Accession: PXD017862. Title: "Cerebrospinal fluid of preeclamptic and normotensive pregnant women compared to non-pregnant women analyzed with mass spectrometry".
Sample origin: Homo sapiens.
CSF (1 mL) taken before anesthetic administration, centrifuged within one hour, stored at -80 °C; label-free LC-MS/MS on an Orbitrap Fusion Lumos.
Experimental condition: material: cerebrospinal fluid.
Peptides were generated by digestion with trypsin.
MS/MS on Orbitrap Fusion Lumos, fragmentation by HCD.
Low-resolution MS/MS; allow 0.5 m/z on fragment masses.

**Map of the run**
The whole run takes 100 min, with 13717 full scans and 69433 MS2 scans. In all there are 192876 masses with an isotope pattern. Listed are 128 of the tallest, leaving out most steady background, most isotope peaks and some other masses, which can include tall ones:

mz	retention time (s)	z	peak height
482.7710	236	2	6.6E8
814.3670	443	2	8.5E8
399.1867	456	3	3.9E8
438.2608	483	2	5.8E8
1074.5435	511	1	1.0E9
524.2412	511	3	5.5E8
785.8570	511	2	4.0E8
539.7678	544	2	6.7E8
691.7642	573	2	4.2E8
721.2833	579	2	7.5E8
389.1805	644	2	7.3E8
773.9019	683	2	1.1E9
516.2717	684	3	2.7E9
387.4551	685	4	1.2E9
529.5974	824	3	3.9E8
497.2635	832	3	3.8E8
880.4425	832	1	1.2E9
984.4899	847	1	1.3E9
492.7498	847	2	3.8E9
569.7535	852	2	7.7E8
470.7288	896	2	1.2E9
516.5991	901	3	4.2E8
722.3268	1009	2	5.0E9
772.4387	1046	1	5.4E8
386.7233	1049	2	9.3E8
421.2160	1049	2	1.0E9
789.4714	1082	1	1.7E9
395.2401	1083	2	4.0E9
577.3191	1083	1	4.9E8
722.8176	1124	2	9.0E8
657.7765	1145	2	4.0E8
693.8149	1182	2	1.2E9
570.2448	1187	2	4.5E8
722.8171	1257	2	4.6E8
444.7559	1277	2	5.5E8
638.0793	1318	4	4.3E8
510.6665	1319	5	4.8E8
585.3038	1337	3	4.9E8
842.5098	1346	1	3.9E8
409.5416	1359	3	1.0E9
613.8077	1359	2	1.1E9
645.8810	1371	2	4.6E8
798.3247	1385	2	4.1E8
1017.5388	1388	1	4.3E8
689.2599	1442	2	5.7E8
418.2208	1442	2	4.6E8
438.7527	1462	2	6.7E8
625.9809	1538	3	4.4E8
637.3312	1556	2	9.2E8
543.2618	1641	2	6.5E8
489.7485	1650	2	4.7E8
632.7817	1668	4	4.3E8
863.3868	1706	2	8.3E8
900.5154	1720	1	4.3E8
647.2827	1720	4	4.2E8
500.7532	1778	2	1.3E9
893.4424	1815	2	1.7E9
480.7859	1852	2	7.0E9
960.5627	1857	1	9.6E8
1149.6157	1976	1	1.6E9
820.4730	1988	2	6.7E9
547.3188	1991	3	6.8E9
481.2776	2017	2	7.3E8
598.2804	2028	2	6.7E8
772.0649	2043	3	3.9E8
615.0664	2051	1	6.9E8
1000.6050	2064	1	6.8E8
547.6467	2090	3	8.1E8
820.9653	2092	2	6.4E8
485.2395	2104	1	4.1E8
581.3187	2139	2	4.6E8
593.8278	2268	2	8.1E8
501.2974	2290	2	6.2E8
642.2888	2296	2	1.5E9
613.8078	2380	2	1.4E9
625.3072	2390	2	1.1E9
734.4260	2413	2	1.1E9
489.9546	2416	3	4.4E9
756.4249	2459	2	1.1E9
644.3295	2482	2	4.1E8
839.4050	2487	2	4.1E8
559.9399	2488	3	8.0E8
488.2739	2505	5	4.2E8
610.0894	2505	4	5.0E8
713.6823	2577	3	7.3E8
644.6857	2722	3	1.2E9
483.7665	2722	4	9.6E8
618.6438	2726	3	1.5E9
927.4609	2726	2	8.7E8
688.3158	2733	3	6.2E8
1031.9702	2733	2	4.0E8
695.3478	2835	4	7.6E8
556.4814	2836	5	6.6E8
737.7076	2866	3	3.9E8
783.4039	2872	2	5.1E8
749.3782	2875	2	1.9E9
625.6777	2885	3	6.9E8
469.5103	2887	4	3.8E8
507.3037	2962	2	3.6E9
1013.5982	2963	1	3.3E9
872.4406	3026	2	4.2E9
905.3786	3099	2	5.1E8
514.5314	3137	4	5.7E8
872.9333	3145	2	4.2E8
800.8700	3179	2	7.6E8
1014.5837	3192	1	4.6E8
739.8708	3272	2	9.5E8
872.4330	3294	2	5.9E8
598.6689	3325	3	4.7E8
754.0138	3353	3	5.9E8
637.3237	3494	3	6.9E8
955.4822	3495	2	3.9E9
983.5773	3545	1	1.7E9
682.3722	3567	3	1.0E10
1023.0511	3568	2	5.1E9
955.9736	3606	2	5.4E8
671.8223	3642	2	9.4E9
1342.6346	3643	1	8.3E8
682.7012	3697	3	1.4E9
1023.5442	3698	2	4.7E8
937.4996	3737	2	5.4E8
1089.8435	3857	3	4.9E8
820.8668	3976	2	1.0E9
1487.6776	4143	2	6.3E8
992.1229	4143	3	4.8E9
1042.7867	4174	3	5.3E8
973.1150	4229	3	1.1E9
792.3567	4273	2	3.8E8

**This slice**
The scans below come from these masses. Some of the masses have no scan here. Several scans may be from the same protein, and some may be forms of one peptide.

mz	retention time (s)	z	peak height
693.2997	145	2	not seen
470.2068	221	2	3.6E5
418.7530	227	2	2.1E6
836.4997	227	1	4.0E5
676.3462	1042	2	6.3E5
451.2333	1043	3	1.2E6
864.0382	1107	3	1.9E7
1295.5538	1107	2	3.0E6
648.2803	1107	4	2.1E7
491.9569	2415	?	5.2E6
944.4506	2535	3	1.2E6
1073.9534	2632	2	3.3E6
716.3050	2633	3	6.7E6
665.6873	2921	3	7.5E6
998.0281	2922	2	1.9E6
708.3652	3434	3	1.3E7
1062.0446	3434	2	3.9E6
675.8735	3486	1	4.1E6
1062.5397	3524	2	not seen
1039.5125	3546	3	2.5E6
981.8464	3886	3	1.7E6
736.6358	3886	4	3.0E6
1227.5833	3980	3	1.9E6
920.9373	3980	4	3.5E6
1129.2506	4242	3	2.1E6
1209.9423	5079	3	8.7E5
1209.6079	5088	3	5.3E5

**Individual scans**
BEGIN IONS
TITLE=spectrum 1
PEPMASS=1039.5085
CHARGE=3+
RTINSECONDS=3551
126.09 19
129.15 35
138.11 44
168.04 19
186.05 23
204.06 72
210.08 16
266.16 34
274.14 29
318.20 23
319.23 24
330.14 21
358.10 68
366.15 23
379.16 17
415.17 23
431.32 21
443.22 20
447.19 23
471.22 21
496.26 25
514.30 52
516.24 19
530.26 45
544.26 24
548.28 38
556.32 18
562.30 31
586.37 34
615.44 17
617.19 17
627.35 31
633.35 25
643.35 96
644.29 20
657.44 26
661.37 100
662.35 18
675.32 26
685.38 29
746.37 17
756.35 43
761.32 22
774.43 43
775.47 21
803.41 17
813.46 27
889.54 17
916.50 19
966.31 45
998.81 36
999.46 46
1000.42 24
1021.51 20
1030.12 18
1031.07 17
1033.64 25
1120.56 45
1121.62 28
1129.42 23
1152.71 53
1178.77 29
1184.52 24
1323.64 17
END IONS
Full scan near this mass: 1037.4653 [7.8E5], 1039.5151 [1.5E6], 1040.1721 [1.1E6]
Candidate: YGHLDVQPADRGDGWLTDPYVLTEVDGK
Confidence: fairly confident, 90%
Could also be: none in contention
Source protein: Beta-Ala-His dipeptidase (CNDP1, Q96KN2)
Peak labels: 129.15 [y1-H2O] | 186.05 [y2-H2O] | 204.06 [y2] | 274.14 [y5^2] | 319.23 [y3] | 330.14 [a3] | 358.10 [b3] | 443.22 [a4] | 471.22 [b4] | 586.37 [b5] | 685.38 [b6] | 761.32 [y7] | 813.46 [b7] | 966.31 [y26^3] | 998.81 [b18^2] | 1033.64 [prec-H2O^3] | 1120.56 [y10] | 1121.62 [y10 13C] | 1129.42 [b20^2] | 1152.71 [y21^2] | 1178.77 [b21^2] | 1323.64 [y24^2]

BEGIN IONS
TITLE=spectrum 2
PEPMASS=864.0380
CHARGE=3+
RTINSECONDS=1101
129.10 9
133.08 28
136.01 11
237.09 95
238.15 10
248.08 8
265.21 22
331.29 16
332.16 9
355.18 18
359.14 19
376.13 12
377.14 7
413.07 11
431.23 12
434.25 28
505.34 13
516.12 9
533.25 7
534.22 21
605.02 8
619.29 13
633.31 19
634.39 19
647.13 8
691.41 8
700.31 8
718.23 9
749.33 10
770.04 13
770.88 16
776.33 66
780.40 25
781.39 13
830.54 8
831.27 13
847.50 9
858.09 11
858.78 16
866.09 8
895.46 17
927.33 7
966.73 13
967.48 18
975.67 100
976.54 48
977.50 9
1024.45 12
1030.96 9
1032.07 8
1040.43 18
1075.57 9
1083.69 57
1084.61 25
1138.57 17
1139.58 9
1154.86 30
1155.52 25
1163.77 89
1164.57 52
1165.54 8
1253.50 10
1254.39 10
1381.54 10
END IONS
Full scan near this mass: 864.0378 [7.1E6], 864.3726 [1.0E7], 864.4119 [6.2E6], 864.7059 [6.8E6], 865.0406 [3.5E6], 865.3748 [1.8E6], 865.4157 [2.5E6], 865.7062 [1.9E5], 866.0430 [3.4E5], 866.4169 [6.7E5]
Candidate: TYC[+57.0215]SEPEKVDKDNEDFQESNR
Confidence: confident, 99%
Could also be: none in contention
Source protein: Ceruloplasmin (CP, P00450)
Peak labels: 136.01 [immonium Y] | 237.09 [a2] | 265.21 [b2] | 376.13 [y3] | 505.34 [y4] | 633.31 [y5] | 691.41 [y11^2] | 776.33 [y19^3] | 780.40 [y6] | 781.39 [y6 13C] | 830.54 [y20^3] | 858.09 [prec-H2O^3] | 895.46 [y7] | 927.33 [y15^2] | 967.48 [a8] | 975.67 [y16^2] | 1024.45 [y8] | 1040.43 [y17^2] | 1083.69 [y18^2] | 1138.57 [y9] | 1139.58 [y9 13C] | 1163.77 [y19^2] | 1253.50 [y10] | 1381.54 [y11]

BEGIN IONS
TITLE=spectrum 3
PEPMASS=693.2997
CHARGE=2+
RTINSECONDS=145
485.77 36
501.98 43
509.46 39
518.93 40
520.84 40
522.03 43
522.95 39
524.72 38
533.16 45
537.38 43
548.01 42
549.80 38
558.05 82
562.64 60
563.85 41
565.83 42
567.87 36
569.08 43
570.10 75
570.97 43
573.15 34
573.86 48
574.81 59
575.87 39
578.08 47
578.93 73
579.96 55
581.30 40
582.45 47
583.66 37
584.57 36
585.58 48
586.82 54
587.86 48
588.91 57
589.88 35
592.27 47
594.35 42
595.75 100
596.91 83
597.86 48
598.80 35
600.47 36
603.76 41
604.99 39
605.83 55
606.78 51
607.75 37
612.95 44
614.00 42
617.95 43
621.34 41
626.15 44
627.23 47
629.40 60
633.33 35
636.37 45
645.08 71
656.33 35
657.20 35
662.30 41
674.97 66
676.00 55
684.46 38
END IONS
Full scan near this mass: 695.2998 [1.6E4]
Candidate: GAVDDGEHSQNEK
Confidence: tentative, 40%
Could also be: none in contention
Source protein: Beta-Ala-His dipeptidase (CNDP1, Q96KN2), if the peptide is right
Peak labels: 684.46 [prec-H2O^2]

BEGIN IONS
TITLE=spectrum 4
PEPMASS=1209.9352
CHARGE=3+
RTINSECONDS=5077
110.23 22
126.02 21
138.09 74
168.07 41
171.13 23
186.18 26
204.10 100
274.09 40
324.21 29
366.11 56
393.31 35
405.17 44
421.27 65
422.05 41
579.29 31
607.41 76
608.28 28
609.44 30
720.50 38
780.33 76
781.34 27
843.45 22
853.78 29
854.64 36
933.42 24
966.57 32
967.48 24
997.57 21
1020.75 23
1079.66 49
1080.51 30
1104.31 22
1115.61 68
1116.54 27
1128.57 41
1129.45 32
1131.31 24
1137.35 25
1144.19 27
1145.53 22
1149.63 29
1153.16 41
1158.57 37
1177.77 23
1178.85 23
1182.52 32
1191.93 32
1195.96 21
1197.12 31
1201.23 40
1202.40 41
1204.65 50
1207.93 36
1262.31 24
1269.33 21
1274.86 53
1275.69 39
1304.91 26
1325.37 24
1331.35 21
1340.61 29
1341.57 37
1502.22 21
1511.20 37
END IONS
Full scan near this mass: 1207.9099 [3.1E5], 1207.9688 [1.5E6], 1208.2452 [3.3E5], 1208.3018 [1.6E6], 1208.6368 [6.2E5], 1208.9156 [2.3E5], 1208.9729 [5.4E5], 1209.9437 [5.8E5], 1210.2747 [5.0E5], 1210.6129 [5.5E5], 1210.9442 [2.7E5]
Candidate: AVIHWIMDIPFVLSAN[+0.9840]LHGGDLVANYPYDETR
Confidence: tentative, 55%
Could also be: AVIHWIMDIPFVLSANLHGGDLVAN[+0.9840]YPYDETR - doubtful, 5%
Source protein: Carboxypeptidase E (CPE, P16870), if the peptide is right
Peak labels, assuming the first: 110.23 [immonium H] | 171.13 [b2] | 405.17 [y3] | 421.27 [b4] | 607.41 [b5] | 608.28 [b5 13C] | 720.50 [b6] | 780.33 [y6] | 781.34 [y6 13C] | 966.57 [b8] | 967.48 [b8 13C] | 1079.66 [b9] | 1080.51 [b9 13C] | 1115.61 [y29^3] | 1128.57 [y9] | 1129.45 [y9 13C] | 1153.16 [y21^2] | 1201.23 [b22^2] | 1340.61 [y11] | 1502.22 [y27-H2O^2] | 1511.20 [y27^2]

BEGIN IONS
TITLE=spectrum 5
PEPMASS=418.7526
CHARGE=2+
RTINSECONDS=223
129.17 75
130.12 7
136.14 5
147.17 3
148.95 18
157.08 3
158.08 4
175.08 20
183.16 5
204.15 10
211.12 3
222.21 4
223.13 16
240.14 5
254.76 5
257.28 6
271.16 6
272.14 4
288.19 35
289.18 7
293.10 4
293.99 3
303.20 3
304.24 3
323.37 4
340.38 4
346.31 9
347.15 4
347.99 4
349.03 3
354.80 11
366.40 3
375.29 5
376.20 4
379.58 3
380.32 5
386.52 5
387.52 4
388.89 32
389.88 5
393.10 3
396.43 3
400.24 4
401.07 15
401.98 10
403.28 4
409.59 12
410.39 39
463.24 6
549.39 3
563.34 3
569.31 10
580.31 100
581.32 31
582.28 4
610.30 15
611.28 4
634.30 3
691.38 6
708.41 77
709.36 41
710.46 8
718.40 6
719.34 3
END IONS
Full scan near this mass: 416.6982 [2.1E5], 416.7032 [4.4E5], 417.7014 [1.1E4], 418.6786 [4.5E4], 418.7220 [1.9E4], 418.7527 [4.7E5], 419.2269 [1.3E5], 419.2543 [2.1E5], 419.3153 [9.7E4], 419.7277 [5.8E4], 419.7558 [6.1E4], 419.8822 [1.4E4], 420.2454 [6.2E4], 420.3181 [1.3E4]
Candidate: KPPLEPR
Confidence: confident, 99%
Could also be: none in contention
Source protein: Tenascin-X (TNXB, P22105)
Peak labels: 157.08 [y1-H2O] | 158.08 [y1-NH3] | 175.08 [y1] | 354.80 [y6^2] | 401.07 [y3] | 409.59 [prec-H2O^2] | 691.38 [y6-NH3] | 708.41 [y6] | 709.36 [y6 13C]

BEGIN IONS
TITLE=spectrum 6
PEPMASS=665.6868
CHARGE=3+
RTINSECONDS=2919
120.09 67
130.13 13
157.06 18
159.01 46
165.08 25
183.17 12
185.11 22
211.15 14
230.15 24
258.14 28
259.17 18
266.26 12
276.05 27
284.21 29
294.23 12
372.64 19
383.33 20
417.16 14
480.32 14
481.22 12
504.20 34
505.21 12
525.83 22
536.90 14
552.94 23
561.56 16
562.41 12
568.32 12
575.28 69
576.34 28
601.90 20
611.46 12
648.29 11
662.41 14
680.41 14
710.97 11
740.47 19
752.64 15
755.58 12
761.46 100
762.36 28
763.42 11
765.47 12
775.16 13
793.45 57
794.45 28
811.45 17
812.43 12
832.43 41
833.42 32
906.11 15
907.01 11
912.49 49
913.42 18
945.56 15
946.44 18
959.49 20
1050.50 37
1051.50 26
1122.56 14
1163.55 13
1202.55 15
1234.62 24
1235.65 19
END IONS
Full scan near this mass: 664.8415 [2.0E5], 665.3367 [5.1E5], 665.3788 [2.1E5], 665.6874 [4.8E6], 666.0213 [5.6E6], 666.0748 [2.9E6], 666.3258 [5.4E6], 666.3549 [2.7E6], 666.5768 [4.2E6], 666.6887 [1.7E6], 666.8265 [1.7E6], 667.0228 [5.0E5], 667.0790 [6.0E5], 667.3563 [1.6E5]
Candidate: LAVTTHGLPC[+57.0215]LAWASAQAK
Confidence: confident, 99%
Could also be: none in contention
Source protein: Prothrombin (F2, P00734)
Peak labels: 157.06 [a2] | 159.01 [immonium W] | 185.11 [b2] | 266.26 [b3-H2O] | 284.21 [b3] | 417.16 [y4] | 504.20 [y5] | 505.21 [y5 13C] | 525.83 [b10^2] | 575.28 [y6] | 576.34 [y6 13C] | 601.90 [y11^2] | 662.41 [b7-H2O] | 680.41 [b7] | 710.97 [b13^2] | 755.58 [y14^2] | 761.46 [y7] | 762.36 [y7 13C] | 765.47 [a8] | 793.45 [b8] | 794.45 [b8 13C] | 832.43 [y8] | 906.11 [y17^2] | 945.56 [y9] | 1050.50 [b10] | 1051.50 [b10 13C] | 1163.55 [b11] | 1202.55 [y11] | 1234.62 [b12] | 1235.65 [b12 13C]

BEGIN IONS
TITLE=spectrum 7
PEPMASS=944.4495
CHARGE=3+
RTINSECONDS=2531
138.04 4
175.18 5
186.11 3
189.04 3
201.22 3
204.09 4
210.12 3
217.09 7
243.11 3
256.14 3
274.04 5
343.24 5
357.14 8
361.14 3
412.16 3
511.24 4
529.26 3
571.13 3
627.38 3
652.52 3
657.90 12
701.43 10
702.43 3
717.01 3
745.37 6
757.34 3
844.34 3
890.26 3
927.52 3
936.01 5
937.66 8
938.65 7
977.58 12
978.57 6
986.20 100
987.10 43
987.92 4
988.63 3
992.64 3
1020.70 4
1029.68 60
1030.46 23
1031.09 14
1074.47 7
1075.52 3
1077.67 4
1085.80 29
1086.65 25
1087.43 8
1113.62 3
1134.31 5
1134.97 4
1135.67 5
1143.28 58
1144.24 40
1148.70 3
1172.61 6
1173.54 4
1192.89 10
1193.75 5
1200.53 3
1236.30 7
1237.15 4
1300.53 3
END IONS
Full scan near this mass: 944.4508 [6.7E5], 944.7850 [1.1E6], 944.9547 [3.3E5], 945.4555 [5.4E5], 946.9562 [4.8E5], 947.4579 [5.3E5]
Candidate: SEGSSVNLSPPLEQCVPDRGQQYQGR
Confidence: confident, 99%
Could also be: none in contention
Source protein: Prothrombin (F2, P00734)
Peak labels: 175.18 [y1] | 189.04 [a2] | 217.09 [b2] | 256.14 [b3-H2O] | 274.04 [b3] | 361.14 [b4] | 529.26 [b6-H2O] | 657.90 [y17^3] | 757.34 [b8-NH3] | 844.34 [b9-NH3] | 937.66 [y16^2] | 986.20 [y17^2] | 992.64 [y8] | 1029.68 [y18^2] | 1085.80 [y19^2] | 1143.28 [y20^2] | 1192.89 [y21^2] | 1236.30 [y22^2] | 1300.53 [b24^2]

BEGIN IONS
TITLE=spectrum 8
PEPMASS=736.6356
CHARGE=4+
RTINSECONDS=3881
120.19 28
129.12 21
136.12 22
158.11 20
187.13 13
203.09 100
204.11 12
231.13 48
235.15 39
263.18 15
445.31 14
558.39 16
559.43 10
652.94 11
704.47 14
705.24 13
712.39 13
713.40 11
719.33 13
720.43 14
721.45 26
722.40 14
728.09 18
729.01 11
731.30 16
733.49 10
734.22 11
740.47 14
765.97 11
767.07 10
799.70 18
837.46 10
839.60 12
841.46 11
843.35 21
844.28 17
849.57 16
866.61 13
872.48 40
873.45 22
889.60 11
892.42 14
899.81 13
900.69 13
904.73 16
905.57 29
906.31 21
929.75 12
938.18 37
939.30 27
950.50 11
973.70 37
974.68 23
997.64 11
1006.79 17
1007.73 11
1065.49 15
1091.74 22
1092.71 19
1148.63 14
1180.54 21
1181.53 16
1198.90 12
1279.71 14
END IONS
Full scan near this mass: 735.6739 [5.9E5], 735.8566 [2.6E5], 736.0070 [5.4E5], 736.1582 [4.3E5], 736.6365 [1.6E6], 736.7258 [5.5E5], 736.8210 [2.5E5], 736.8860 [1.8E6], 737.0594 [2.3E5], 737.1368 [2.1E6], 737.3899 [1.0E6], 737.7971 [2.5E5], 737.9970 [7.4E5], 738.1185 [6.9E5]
Candidate: MVVSMTLGLHPWIANIDDTQYLAAKR
Confidence: confident, 99%
Could also be: none in contention
Source protein: Beta-Ala-His dipeptidase (CNDP1, Q96KN2)
Peak labels: 136.12 [immonium Y] | 158.11 [y1-NH3] | 203.09 [a2] | 231.13 [b2] | 445.31 [y4] | 558.39 [y5] | 704.47 [y6-NH3 or y12^2] | 721.45 [y6] | 722.40 [y6 13C] | 733.49 [b13^2] | 765.97 [y20^3] | 799.70 [y21^3] | 843.35 [y22^3] | 849.57 [y7] | 872.48 [y23^3] | 889.60 [y15^2] | 938.18 [y16^2] | 950.50 [y8] | 997.64 [b18^2 or y17-H2O^2] | 1006.79 [y17^2] | 1065.49 [y9] | 1091.74 [y19^2] | 1180.54 [y10] | 1181.53 [y10 13C] | 1198.90 [y21^2]

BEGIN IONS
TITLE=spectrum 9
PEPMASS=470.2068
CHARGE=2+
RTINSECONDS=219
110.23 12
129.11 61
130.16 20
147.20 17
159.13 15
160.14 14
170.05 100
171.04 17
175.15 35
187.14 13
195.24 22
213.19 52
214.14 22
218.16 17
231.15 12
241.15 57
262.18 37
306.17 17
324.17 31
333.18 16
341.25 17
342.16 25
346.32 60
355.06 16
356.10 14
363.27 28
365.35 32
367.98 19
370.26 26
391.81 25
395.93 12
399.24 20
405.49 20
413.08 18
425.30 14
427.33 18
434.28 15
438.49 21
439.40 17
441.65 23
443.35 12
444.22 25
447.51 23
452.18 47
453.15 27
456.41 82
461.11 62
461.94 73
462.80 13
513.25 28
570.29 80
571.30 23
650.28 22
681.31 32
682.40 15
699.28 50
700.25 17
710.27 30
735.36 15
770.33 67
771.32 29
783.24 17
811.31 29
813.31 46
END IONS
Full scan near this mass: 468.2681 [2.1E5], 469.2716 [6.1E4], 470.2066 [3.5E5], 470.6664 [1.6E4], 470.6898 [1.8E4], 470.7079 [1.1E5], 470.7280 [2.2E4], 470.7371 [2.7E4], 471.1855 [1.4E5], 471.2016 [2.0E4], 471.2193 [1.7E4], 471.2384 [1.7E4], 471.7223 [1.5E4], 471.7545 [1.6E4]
Candidate: KEFGDTGEG
Confidence: confident, 99%
Could also be: none in contention
Source protein: Nucleobindin-1 (NUCB1, Q02818)
Peak labels: 187.14 [y2-H2O] | 241.15 [b2-NH3] | 262.18 [y3] | 363.27 [y4] | 444.22 [b4-H2O] | 461.11 [prec-H2O^2] | 735.36 [b7] | 811.31 [y8]

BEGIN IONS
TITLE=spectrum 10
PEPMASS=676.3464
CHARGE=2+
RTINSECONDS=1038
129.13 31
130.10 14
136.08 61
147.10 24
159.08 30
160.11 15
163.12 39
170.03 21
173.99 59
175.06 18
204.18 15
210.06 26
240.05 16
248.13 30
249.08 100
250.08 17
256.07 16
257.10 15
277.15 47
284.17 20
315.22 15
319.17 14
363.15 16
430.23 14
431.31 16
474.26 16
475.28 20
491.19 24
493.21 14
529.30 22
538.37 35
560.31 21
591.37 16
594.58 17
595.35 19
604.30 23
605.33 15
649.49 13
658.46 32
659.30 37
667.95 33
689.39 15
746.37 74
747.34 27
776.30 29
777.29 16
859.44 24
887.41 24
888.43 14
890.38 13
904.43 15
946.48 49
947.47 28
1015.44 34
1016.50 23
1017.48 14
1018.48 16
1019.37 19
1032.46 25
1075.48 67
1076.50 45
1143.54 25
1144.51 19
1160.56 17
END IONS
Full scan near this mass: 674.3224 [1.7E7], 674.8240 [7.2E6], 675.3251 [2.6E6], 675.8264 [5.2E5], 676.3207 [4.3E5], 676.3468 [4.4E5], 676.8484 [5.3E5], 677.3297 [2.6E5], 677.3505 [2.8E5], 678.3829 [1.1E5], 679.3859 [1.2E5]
Candidate: YLESLGEEQRK
Confidence: confident, 99%
Could also be: none in contention
Source protein: Nucleobindin-1 (NUCB1, Q02818)
Peak labels: 129.13 [y1-H2O] | 147.10 [y1] | 249.08 [a2] | 277.15 [b2] | 430.23 [y7^2] | 431.31 [y3] | 475.28 [b4-H2O] | 493.21 [b4] | 538.37 [y9^2] | 560.31 [y4] | 689.39 [y5] | 746.37 [y6] | 747.34 [y6 13C] | 859.44 [y7] | 946.48 [y8] | 947.47 [y8 13C] | 1032.46 [b9-NH3] | 1075.48 [y9] | 1076.50 [y9 13C]

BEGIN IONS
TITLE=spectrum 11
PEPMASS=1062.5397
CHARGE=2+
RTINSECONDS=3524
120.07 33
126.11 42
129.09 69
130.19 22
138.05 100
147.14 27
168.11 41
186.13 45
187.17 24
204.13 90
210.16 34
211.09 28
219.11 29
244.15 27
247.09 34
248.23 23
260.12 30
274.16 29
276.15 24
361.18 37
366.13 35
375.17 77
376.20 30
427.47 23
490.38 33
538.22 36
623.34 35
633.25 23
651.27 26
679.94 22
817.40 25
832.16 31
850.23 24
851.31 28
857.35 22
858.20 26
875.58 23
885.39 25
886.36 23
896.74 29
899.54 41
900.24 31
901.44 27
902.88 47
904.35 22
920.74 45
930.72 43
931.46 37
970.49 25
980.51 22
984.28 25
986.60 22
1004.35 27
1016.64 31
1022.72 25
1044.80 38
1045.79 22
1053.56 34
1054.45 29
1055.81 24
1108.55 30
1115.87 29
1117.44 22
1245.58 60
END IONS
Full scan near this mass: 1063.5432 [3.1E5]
Candidate: VFQYIDLHQDEFVQ[+0.9840]TLK
Confidence: confident, 98%
Could also be: none in contention
Source protein: Beta-Ala-His dipeptidase (CNDP1, Q96KN2)
Peak labels: 120.07 [immonium F] | 129.09 [y1-H2O] | 147.14 [y1] | 219.11 [a2] | 247.09 [b2] | 260.12 [y2] | 361.18 [y3] | 375.17 [b3] | 490.38 [y4] | 538.22 [b4] | 623.34 [y10^2 or a5] | 633.25 [b5-H2O] | 651.27 [b5] | 679.94 [y11^2] | 875.58 [y14^2] | 980.51 [y8] | 1016.64 [b8] | 1053.56 [prec-H2O^2] | 1108.55 [y9] | 1245.58 [y10]

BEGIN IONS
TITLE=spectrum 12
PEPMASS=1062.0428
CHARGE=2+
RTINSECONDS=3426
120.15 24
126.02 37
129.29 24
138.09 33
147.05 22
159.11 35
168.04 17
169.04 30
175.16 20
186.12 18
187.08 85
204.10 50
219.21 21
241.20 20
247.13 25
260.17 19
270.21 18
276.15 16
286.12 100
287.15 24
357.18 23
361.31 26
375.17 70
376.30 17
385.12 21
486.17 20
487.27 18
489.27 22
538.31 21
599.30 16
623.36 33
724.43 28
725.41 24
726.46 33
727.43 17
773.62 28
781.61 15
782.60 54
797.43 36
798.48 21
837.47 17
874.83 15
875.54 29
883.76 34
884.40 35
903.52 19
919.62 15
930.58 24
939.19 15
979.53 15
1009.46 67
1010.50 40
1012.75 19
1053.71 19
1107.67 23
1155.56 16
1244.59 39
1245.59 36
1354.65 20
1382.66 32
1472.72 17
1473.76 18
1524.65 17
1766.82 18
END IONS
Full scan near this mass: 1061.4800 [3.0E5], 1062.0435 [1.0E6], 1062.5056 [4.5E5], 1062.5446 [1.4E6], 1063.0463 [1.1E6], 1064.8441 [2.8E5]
Relative to scan 11, this peptide measures about 0.99 Da lighter. The peaks in common include scan 11's b2, b3, b4, y1, y2 and y3.
Candidate: VFQYIDLHQDEFVQTLK
Confidence: confident, 99%
Could also be: none in contention
Source protein: Beta-Ala-His dipeptidase (CNDP1, Q96KN2)
Peak labels: 120.15 [immonium F] | 147.05 [y1] | 219.21 [a2] | 247.13 [b2] | 260.17 [y2] | 357.18 [b3-H2O] | 361.31 [y3] | 375.17 [b3] | 376.30 [b3 13C] | 489.27 [y4] | 538.31 [b4] | 874.83 [y14^2] | 939.19 [y15^2] | 979.53 [y8] | 1012.75 [y16^2] | 1107.67 [y9] | 1244.59 [y10] | 1245.59 [y10 13C] | 1472.72 [y12] | 1473.76 [y12 13C]

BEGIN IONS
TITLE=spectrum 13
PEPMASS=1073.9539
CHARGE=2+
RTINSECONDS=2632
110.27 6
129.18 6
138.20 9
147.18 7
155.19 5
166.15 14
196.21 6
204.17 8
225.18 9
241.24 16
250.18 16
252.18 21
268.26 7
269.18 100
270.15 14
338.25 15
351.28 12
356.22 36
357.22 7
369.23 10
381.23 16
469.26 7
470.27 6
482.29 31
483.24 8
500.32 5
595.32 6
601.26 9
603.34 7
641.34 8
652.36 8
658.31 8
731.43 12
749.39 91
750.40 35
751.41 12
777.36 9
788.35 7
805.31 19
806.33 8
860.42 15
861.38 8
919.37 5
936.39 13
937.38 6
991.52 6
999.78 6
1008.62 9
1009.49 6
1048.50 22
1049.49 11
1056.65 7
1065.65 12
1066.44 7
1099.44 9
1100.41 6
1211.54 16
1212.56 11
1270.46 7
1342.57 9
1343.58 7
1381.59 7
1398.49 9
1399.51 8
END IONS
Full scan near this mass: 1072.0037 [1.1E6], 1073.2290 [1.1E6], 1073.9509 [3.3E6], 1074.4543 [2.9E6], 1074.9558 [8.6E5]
Candidate: MHSMNGFMYGNQPGLTMCK
Confidence: confident, 99%
Could also be: none in contention
Source protein: Ceruloplasmin (CP, P00450)
Peak labels: 110.27 [immonium H] | 129.18 [y1-H2O] | 147.18 [y1] | 241.24 [a2] | 250.18 [y2] | 269.18 [b2] | 338.25 [b3-H2O] | 356.22 [b3] | 357.22 [b3 13C] | 381.23 [y3] | 469.26 [b4-H2O] | 482.29 [y4] | 483.24 [y4 13C] | 595.32 [y5] | 601.26 [b5] | 641.34 [b6-NH3] | 652.36 [y6] | 658.31 [b6] | 731.43 [y7-H2O] | 749.39 [y7] | 750.40 [y7 13C] | 777.36 [a7] | 788.35 [b7-NH3] | 805.31 [b7] | 806.33 [b7 13C] | 860.42 [y8-NH3] | 861.38 [y8-NH3 13C] | 919.37 [b8-NH3] | 936.39 [b8] | 937.38 [b8 13C] | 991.52 [y9] | 1008.62 [y18^2] | 1048.50 [y10] | 1049.49 [y10 13C] | 1099.44 [b9] | 1100.41 [b9 13C] | 1211.54 [y11] | 1212.56 [y11 13C] | 1270.46 [b11] | 1342.57 [y12] | 1343.58 [y12 13C] | 1381.59 [b12-NH3] | 1398.49 [b12] | 1399.51 [b12 13C]

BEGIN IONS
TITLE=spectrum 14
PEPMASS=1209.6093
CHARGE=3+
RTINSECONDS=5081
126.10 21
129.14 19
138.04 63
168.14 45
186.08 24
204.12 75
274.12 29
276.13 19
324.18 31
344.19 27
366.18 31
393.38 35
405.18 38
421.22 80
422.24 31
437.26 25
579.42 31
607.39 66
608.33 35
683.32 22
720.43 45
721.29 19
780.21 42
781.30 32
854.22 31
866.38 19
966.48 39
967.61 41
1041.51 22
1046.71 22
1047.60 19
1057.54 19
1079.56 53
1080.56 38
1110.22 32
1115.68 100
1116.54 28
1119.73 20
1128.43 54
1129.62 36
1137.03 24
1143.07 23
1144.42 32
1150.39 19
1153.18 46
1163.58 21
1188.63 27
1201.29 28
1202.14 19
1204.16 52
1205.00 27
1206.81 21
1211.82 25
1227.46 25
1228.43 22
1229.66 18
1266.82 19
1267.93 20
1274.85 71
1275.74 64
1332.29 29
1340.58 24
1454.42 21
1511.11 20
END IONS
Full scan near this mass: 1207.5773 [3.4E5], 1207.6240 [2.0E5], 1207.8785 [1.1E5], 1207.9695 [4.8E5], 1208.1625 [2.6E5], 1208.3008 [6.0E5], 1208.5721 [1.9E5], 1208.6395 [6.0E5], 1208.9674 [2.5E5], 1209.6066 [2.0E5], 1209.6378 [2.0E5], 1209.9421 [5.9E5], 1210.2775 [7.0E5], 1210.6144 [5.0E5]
Candidate: AVIHWIMDIPFVLSANLHGGDLVANYPYDETR
Confidence: confident, 99%
Could also be: none in contention
Source protein: Carboxypeptidase E (CPE, P16870)
Peak labels: 276.13 [y2] | 405.18 [y3] | 421.22 [b4] | 422.24 [b4 13C] | 607.39 [b5 or y16^3] | 683.32 [y5] | 720.43 [b6] | 721.29 [b6 13C] | 780.21 [y6] | 966.48 [b8] | 967.61 [y17^2] | 1046.71 [y19^2] | 1057.54 [y8] | 1079.56 [b9] | 1080.56 [b9 13C] | 1128.43 [y9] | 1129.62 [y9 13C] | 1144.42 [b21^2] | 1227.46 [y10] | 1228.43 [y10 13C] | 1274.85 [y23^2] | 1340.58 [y11] | 1454.42 [y26^2] | 1511.11 [y27^2]

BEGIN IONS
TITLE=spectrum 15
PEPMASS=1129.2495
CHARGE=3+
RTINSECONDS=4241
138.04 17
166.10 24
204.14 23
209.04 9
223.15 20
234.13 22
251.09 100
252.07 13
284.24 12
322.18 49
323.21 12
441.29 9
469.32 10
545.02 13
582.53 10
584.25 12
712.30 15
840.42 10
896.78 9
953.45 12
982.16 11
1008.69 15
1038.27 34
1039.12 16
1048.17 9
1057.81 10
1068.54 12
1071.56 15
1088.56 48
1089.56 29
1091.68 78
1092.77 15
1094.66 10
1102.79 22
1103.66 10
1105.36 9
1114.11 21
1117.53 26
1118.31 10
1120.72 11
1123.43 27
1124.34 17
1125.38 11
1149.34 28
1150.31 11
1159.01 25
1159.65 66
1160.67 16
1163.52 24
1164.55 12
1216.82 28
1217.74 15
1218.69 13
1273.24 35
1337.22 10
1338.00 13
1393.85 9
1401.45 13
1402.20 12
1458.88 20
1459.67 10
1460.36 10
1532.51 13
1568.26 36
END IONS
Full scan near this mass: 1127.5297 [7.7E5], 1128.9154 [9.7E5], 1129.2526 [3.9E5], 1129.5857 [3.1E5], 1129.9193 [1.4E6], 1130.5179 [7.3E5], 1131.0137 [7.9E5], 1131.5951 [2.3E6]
Candidate: LHAFDQQLDLELRPDSSFLAPGFTLQNVGR at M+1
Confidence: fairly confident, 90%
Could also be: none in contention
Source protein: A disintegrin and metalloproteinase with thrombospondin motifs 1 (ADAMTS1, Q9UHI8)
Peak labels: 166.10 [y3^2] | 223.15 [a2 or y4^2] | 251.09 [b2] | 322.18 [b3] | 441.29 [a4] | 469.32 [b4] | 545.02 [y10^2] | 584.25 [b5] | 712.30 [b6] | 840.42 [b7] | 896.78 [b15^2] | 953.45 [b8] | 1038.27 [y19^2] | 1048.17 [b18-H2O^2] | 1068.54 [b9] | 1071.56 [y10-NH3] | 1088.56 [y10] | 1089.56 [y10 13C] | 1091.68 [y29^3] | 1102.79 [y20^2] | 1149.34 [b20^2] | 1159.01 [y21^2] | 1159.65 [y11] | 1160.67 [y11 13C] | 1163.52 [b10-H2O] | 1164.55 [b10-H2O 13C] | 1216.82 [y22^2] | 1273.24 [y23^2] | 1337.22 [y24^2] | 1401.45 [y25^2] | 1458.88 [y26^2] | 1532.51 [y27^2] | 1568.26 [y28^2 or b28-H2O^2]

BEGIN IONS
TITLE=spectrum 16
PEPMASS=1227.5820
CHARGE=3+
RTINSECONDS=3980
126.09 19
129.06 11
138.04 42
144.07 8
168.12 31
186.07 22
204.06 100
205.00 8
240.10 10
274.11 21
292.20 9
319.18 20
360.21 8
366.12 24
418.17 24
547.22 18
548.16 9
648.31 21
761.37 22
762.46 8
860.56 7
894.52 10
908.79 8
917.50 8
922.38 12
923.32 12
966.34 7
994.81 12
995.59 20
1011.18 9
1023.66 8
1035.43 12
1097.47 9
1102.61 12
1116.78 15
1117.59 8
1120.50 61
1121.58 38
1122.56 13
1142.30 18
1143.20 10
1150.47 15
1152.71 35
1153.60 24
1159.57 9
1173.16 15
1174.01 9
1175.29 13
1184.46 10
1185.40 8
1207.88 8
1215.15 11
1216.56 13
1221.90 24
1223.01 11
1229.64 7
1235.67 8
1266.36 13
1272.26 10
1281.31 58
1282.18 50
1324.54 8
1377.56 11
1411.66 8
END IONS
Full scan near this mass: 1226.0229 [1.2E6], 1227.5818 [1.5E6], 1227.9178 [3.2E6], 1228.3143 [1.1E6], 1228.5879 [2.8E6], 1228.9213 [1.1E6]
Relative to scan 1, this peptide measures about 564.22 Da heavier. Shared peaks include that scan's y2, y3, y7, y10, y21^2 and y26^3. Moved by the same mass, divided by the ion's charge: scan 1's b3 to 922.38 (b8 here), b4 to 1035.43 (b9 here), b5 to 1150.47 (b10 here), b7 to 1377.56 (b12 here), b18^2 to 1281.31 (b23^2 here).
Candidate: GTVC[+57.0215]FYGHLDVQPADRGDGWLTDPYVLTEVDGK
Confidence: confident, 99%
Could also be: none in contention
Source protein: Beta-Ala-His dipeptidase (CNDP1, Q96KN2)
Peak labels: 129.06 [y1-H2O] | 186.07 [y2-H2O] | 204.06 [y2] | 240.10 [b3-H2O] | 319.18 [y3] | 418.17 [y4 or b4] | 547.22 [y5] | 548.16 [y5 13C] | 648.31 [y6] | 761.37 [y7] | 762.46 [y7 13C] | 860.56 [y8] | 908.79 [b16^2] | 922.38 [b8] | 966.34 [y26^3] | 994.81 [b18^2] | 1011.18 [y18^2] | 1023.66 [b19^2] | 1035.43 [b9] | 1102.61 [y10-H2O] | 1116.78 [b20^2] | 1120.50 [y10] | 1121.58 [y10 13C] | 1150.47 [b10] | 1152.71 [y21^2] | 1173.16 [b21^2] | 1216.56 [y22^2] | 1221.90 [prec-H2O^3] | 1235.67 [y11] | 1266.36 [y23^2] | 1272.26 [b23-H2O^2] | 1281.31 [b23^2] | 1377.56 [b12]

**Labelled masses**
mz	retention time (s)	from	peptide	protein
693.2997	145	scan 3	GAVDDGEHSQNEK (only a guess)	CNDP1, if the peptide is right
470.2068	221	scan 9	KEFGDTGEG	NUCB1
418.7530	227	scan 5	KPPLEPR	TNXB
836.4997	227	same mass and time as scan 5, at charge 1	KPPLEPR	TNXB
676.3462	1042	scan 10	YLESLGEEQRK	NUCB1
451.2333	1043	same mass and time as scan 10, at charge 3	YLESLGEEQRK	NUCB1
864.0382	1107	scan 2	TYC[+57.0215]SEPEKVDKDNEDFQESNR	CP
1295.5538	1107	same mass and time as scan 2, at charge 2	TYC[+57.0215]SEPEKVDKDNEDFQESNR	CP
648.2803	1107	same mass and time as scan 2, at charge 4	TYC[+57.0215]SEPEKVDKDNEDFQESNR	CP
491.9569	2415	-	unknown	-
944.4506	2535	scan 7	SEGSSVNLSPPLEQCVPDRGQQYQGR	F2
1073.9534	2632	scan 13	MHSMNGFMYGNQPGLTMCK	CP
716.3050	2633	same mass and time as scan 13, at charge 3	MHSMNGFMYGNQPGLTMCK	CP
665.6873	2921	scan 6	LAVTTHGLPC[+57.0215]LAWASAQAK	F2
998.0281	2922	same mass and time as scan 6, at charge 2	LAVTTHGLPC[+57.0215]LAWASAQAK	F2
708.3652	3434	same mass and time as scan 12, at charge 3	VFQYIDLHQDEFVQTLK	CNDP1
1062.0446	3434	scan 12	VFQYIDLHQDEFVQTLK	CNDP1
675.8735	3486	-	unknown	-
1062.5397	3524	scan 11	VFQYIDLHQDEFVQ[+0.9840]TLK	CNDP1
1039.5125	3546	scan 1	YGHLDVQPADRGDGWLTDPYVLTEVDGK	CNDP1
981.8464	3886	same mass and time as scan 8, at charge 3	MVVSMTLGLHPWIANIDDTQYLAAKR	CNDP1
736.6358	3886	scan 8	MVVSMTLGLHPWIANIDDTQYLAAKR	CNDP1
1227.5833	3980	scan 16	GTVC[+57.0215]FYGHLDVQPADRGDGWLTDPYVLTEVDGK	CNDP1
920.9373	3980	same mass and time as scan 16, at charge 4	GTVC[+57.0215]FYGHLDVQPADRGDGWLTDPYVLTEVDGK	CNDP1
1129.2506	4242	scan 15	LHAFDQQLDLELRPDSSFLAPGFTLQNVGR at M+1	ADAMTS1
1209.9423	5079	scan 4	AVIHWIMDIPFVLSAN[+0.9840]LHGGDLVANYPYDETR (uncertain)	CPE, if the peptide is right
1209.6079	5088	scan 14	AVIHWIMDIPFVLSANLHGGDLVANYPYDETR	CPE

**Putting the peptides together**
- Scans 1, 8, 11, 12 and 16: 4 peptides of Beta-Ala-His dipeptidase (CNDP1, Q96KN2). These scans cover residues 38-54, 125-157 and 407-432 of its 507 residues. Scan 3 may belong here too.
- Scans 2 and 13: 2 peptides of Ceruloplasmin (CP, P00450). These scans cover residues 238-258 and 620-638 of its 1065 residues.
- Scans 6 and 7: 2 peptides of Prothrombin (F2, P00734). These scans cover residues 199-243 of its 622 residues.
- Scans 9 and 10: 2 peptides of Nucleobindin-1 (NUCB1, Q02818). These scans cover residues 190-200 and 324-332 of its 461 residues.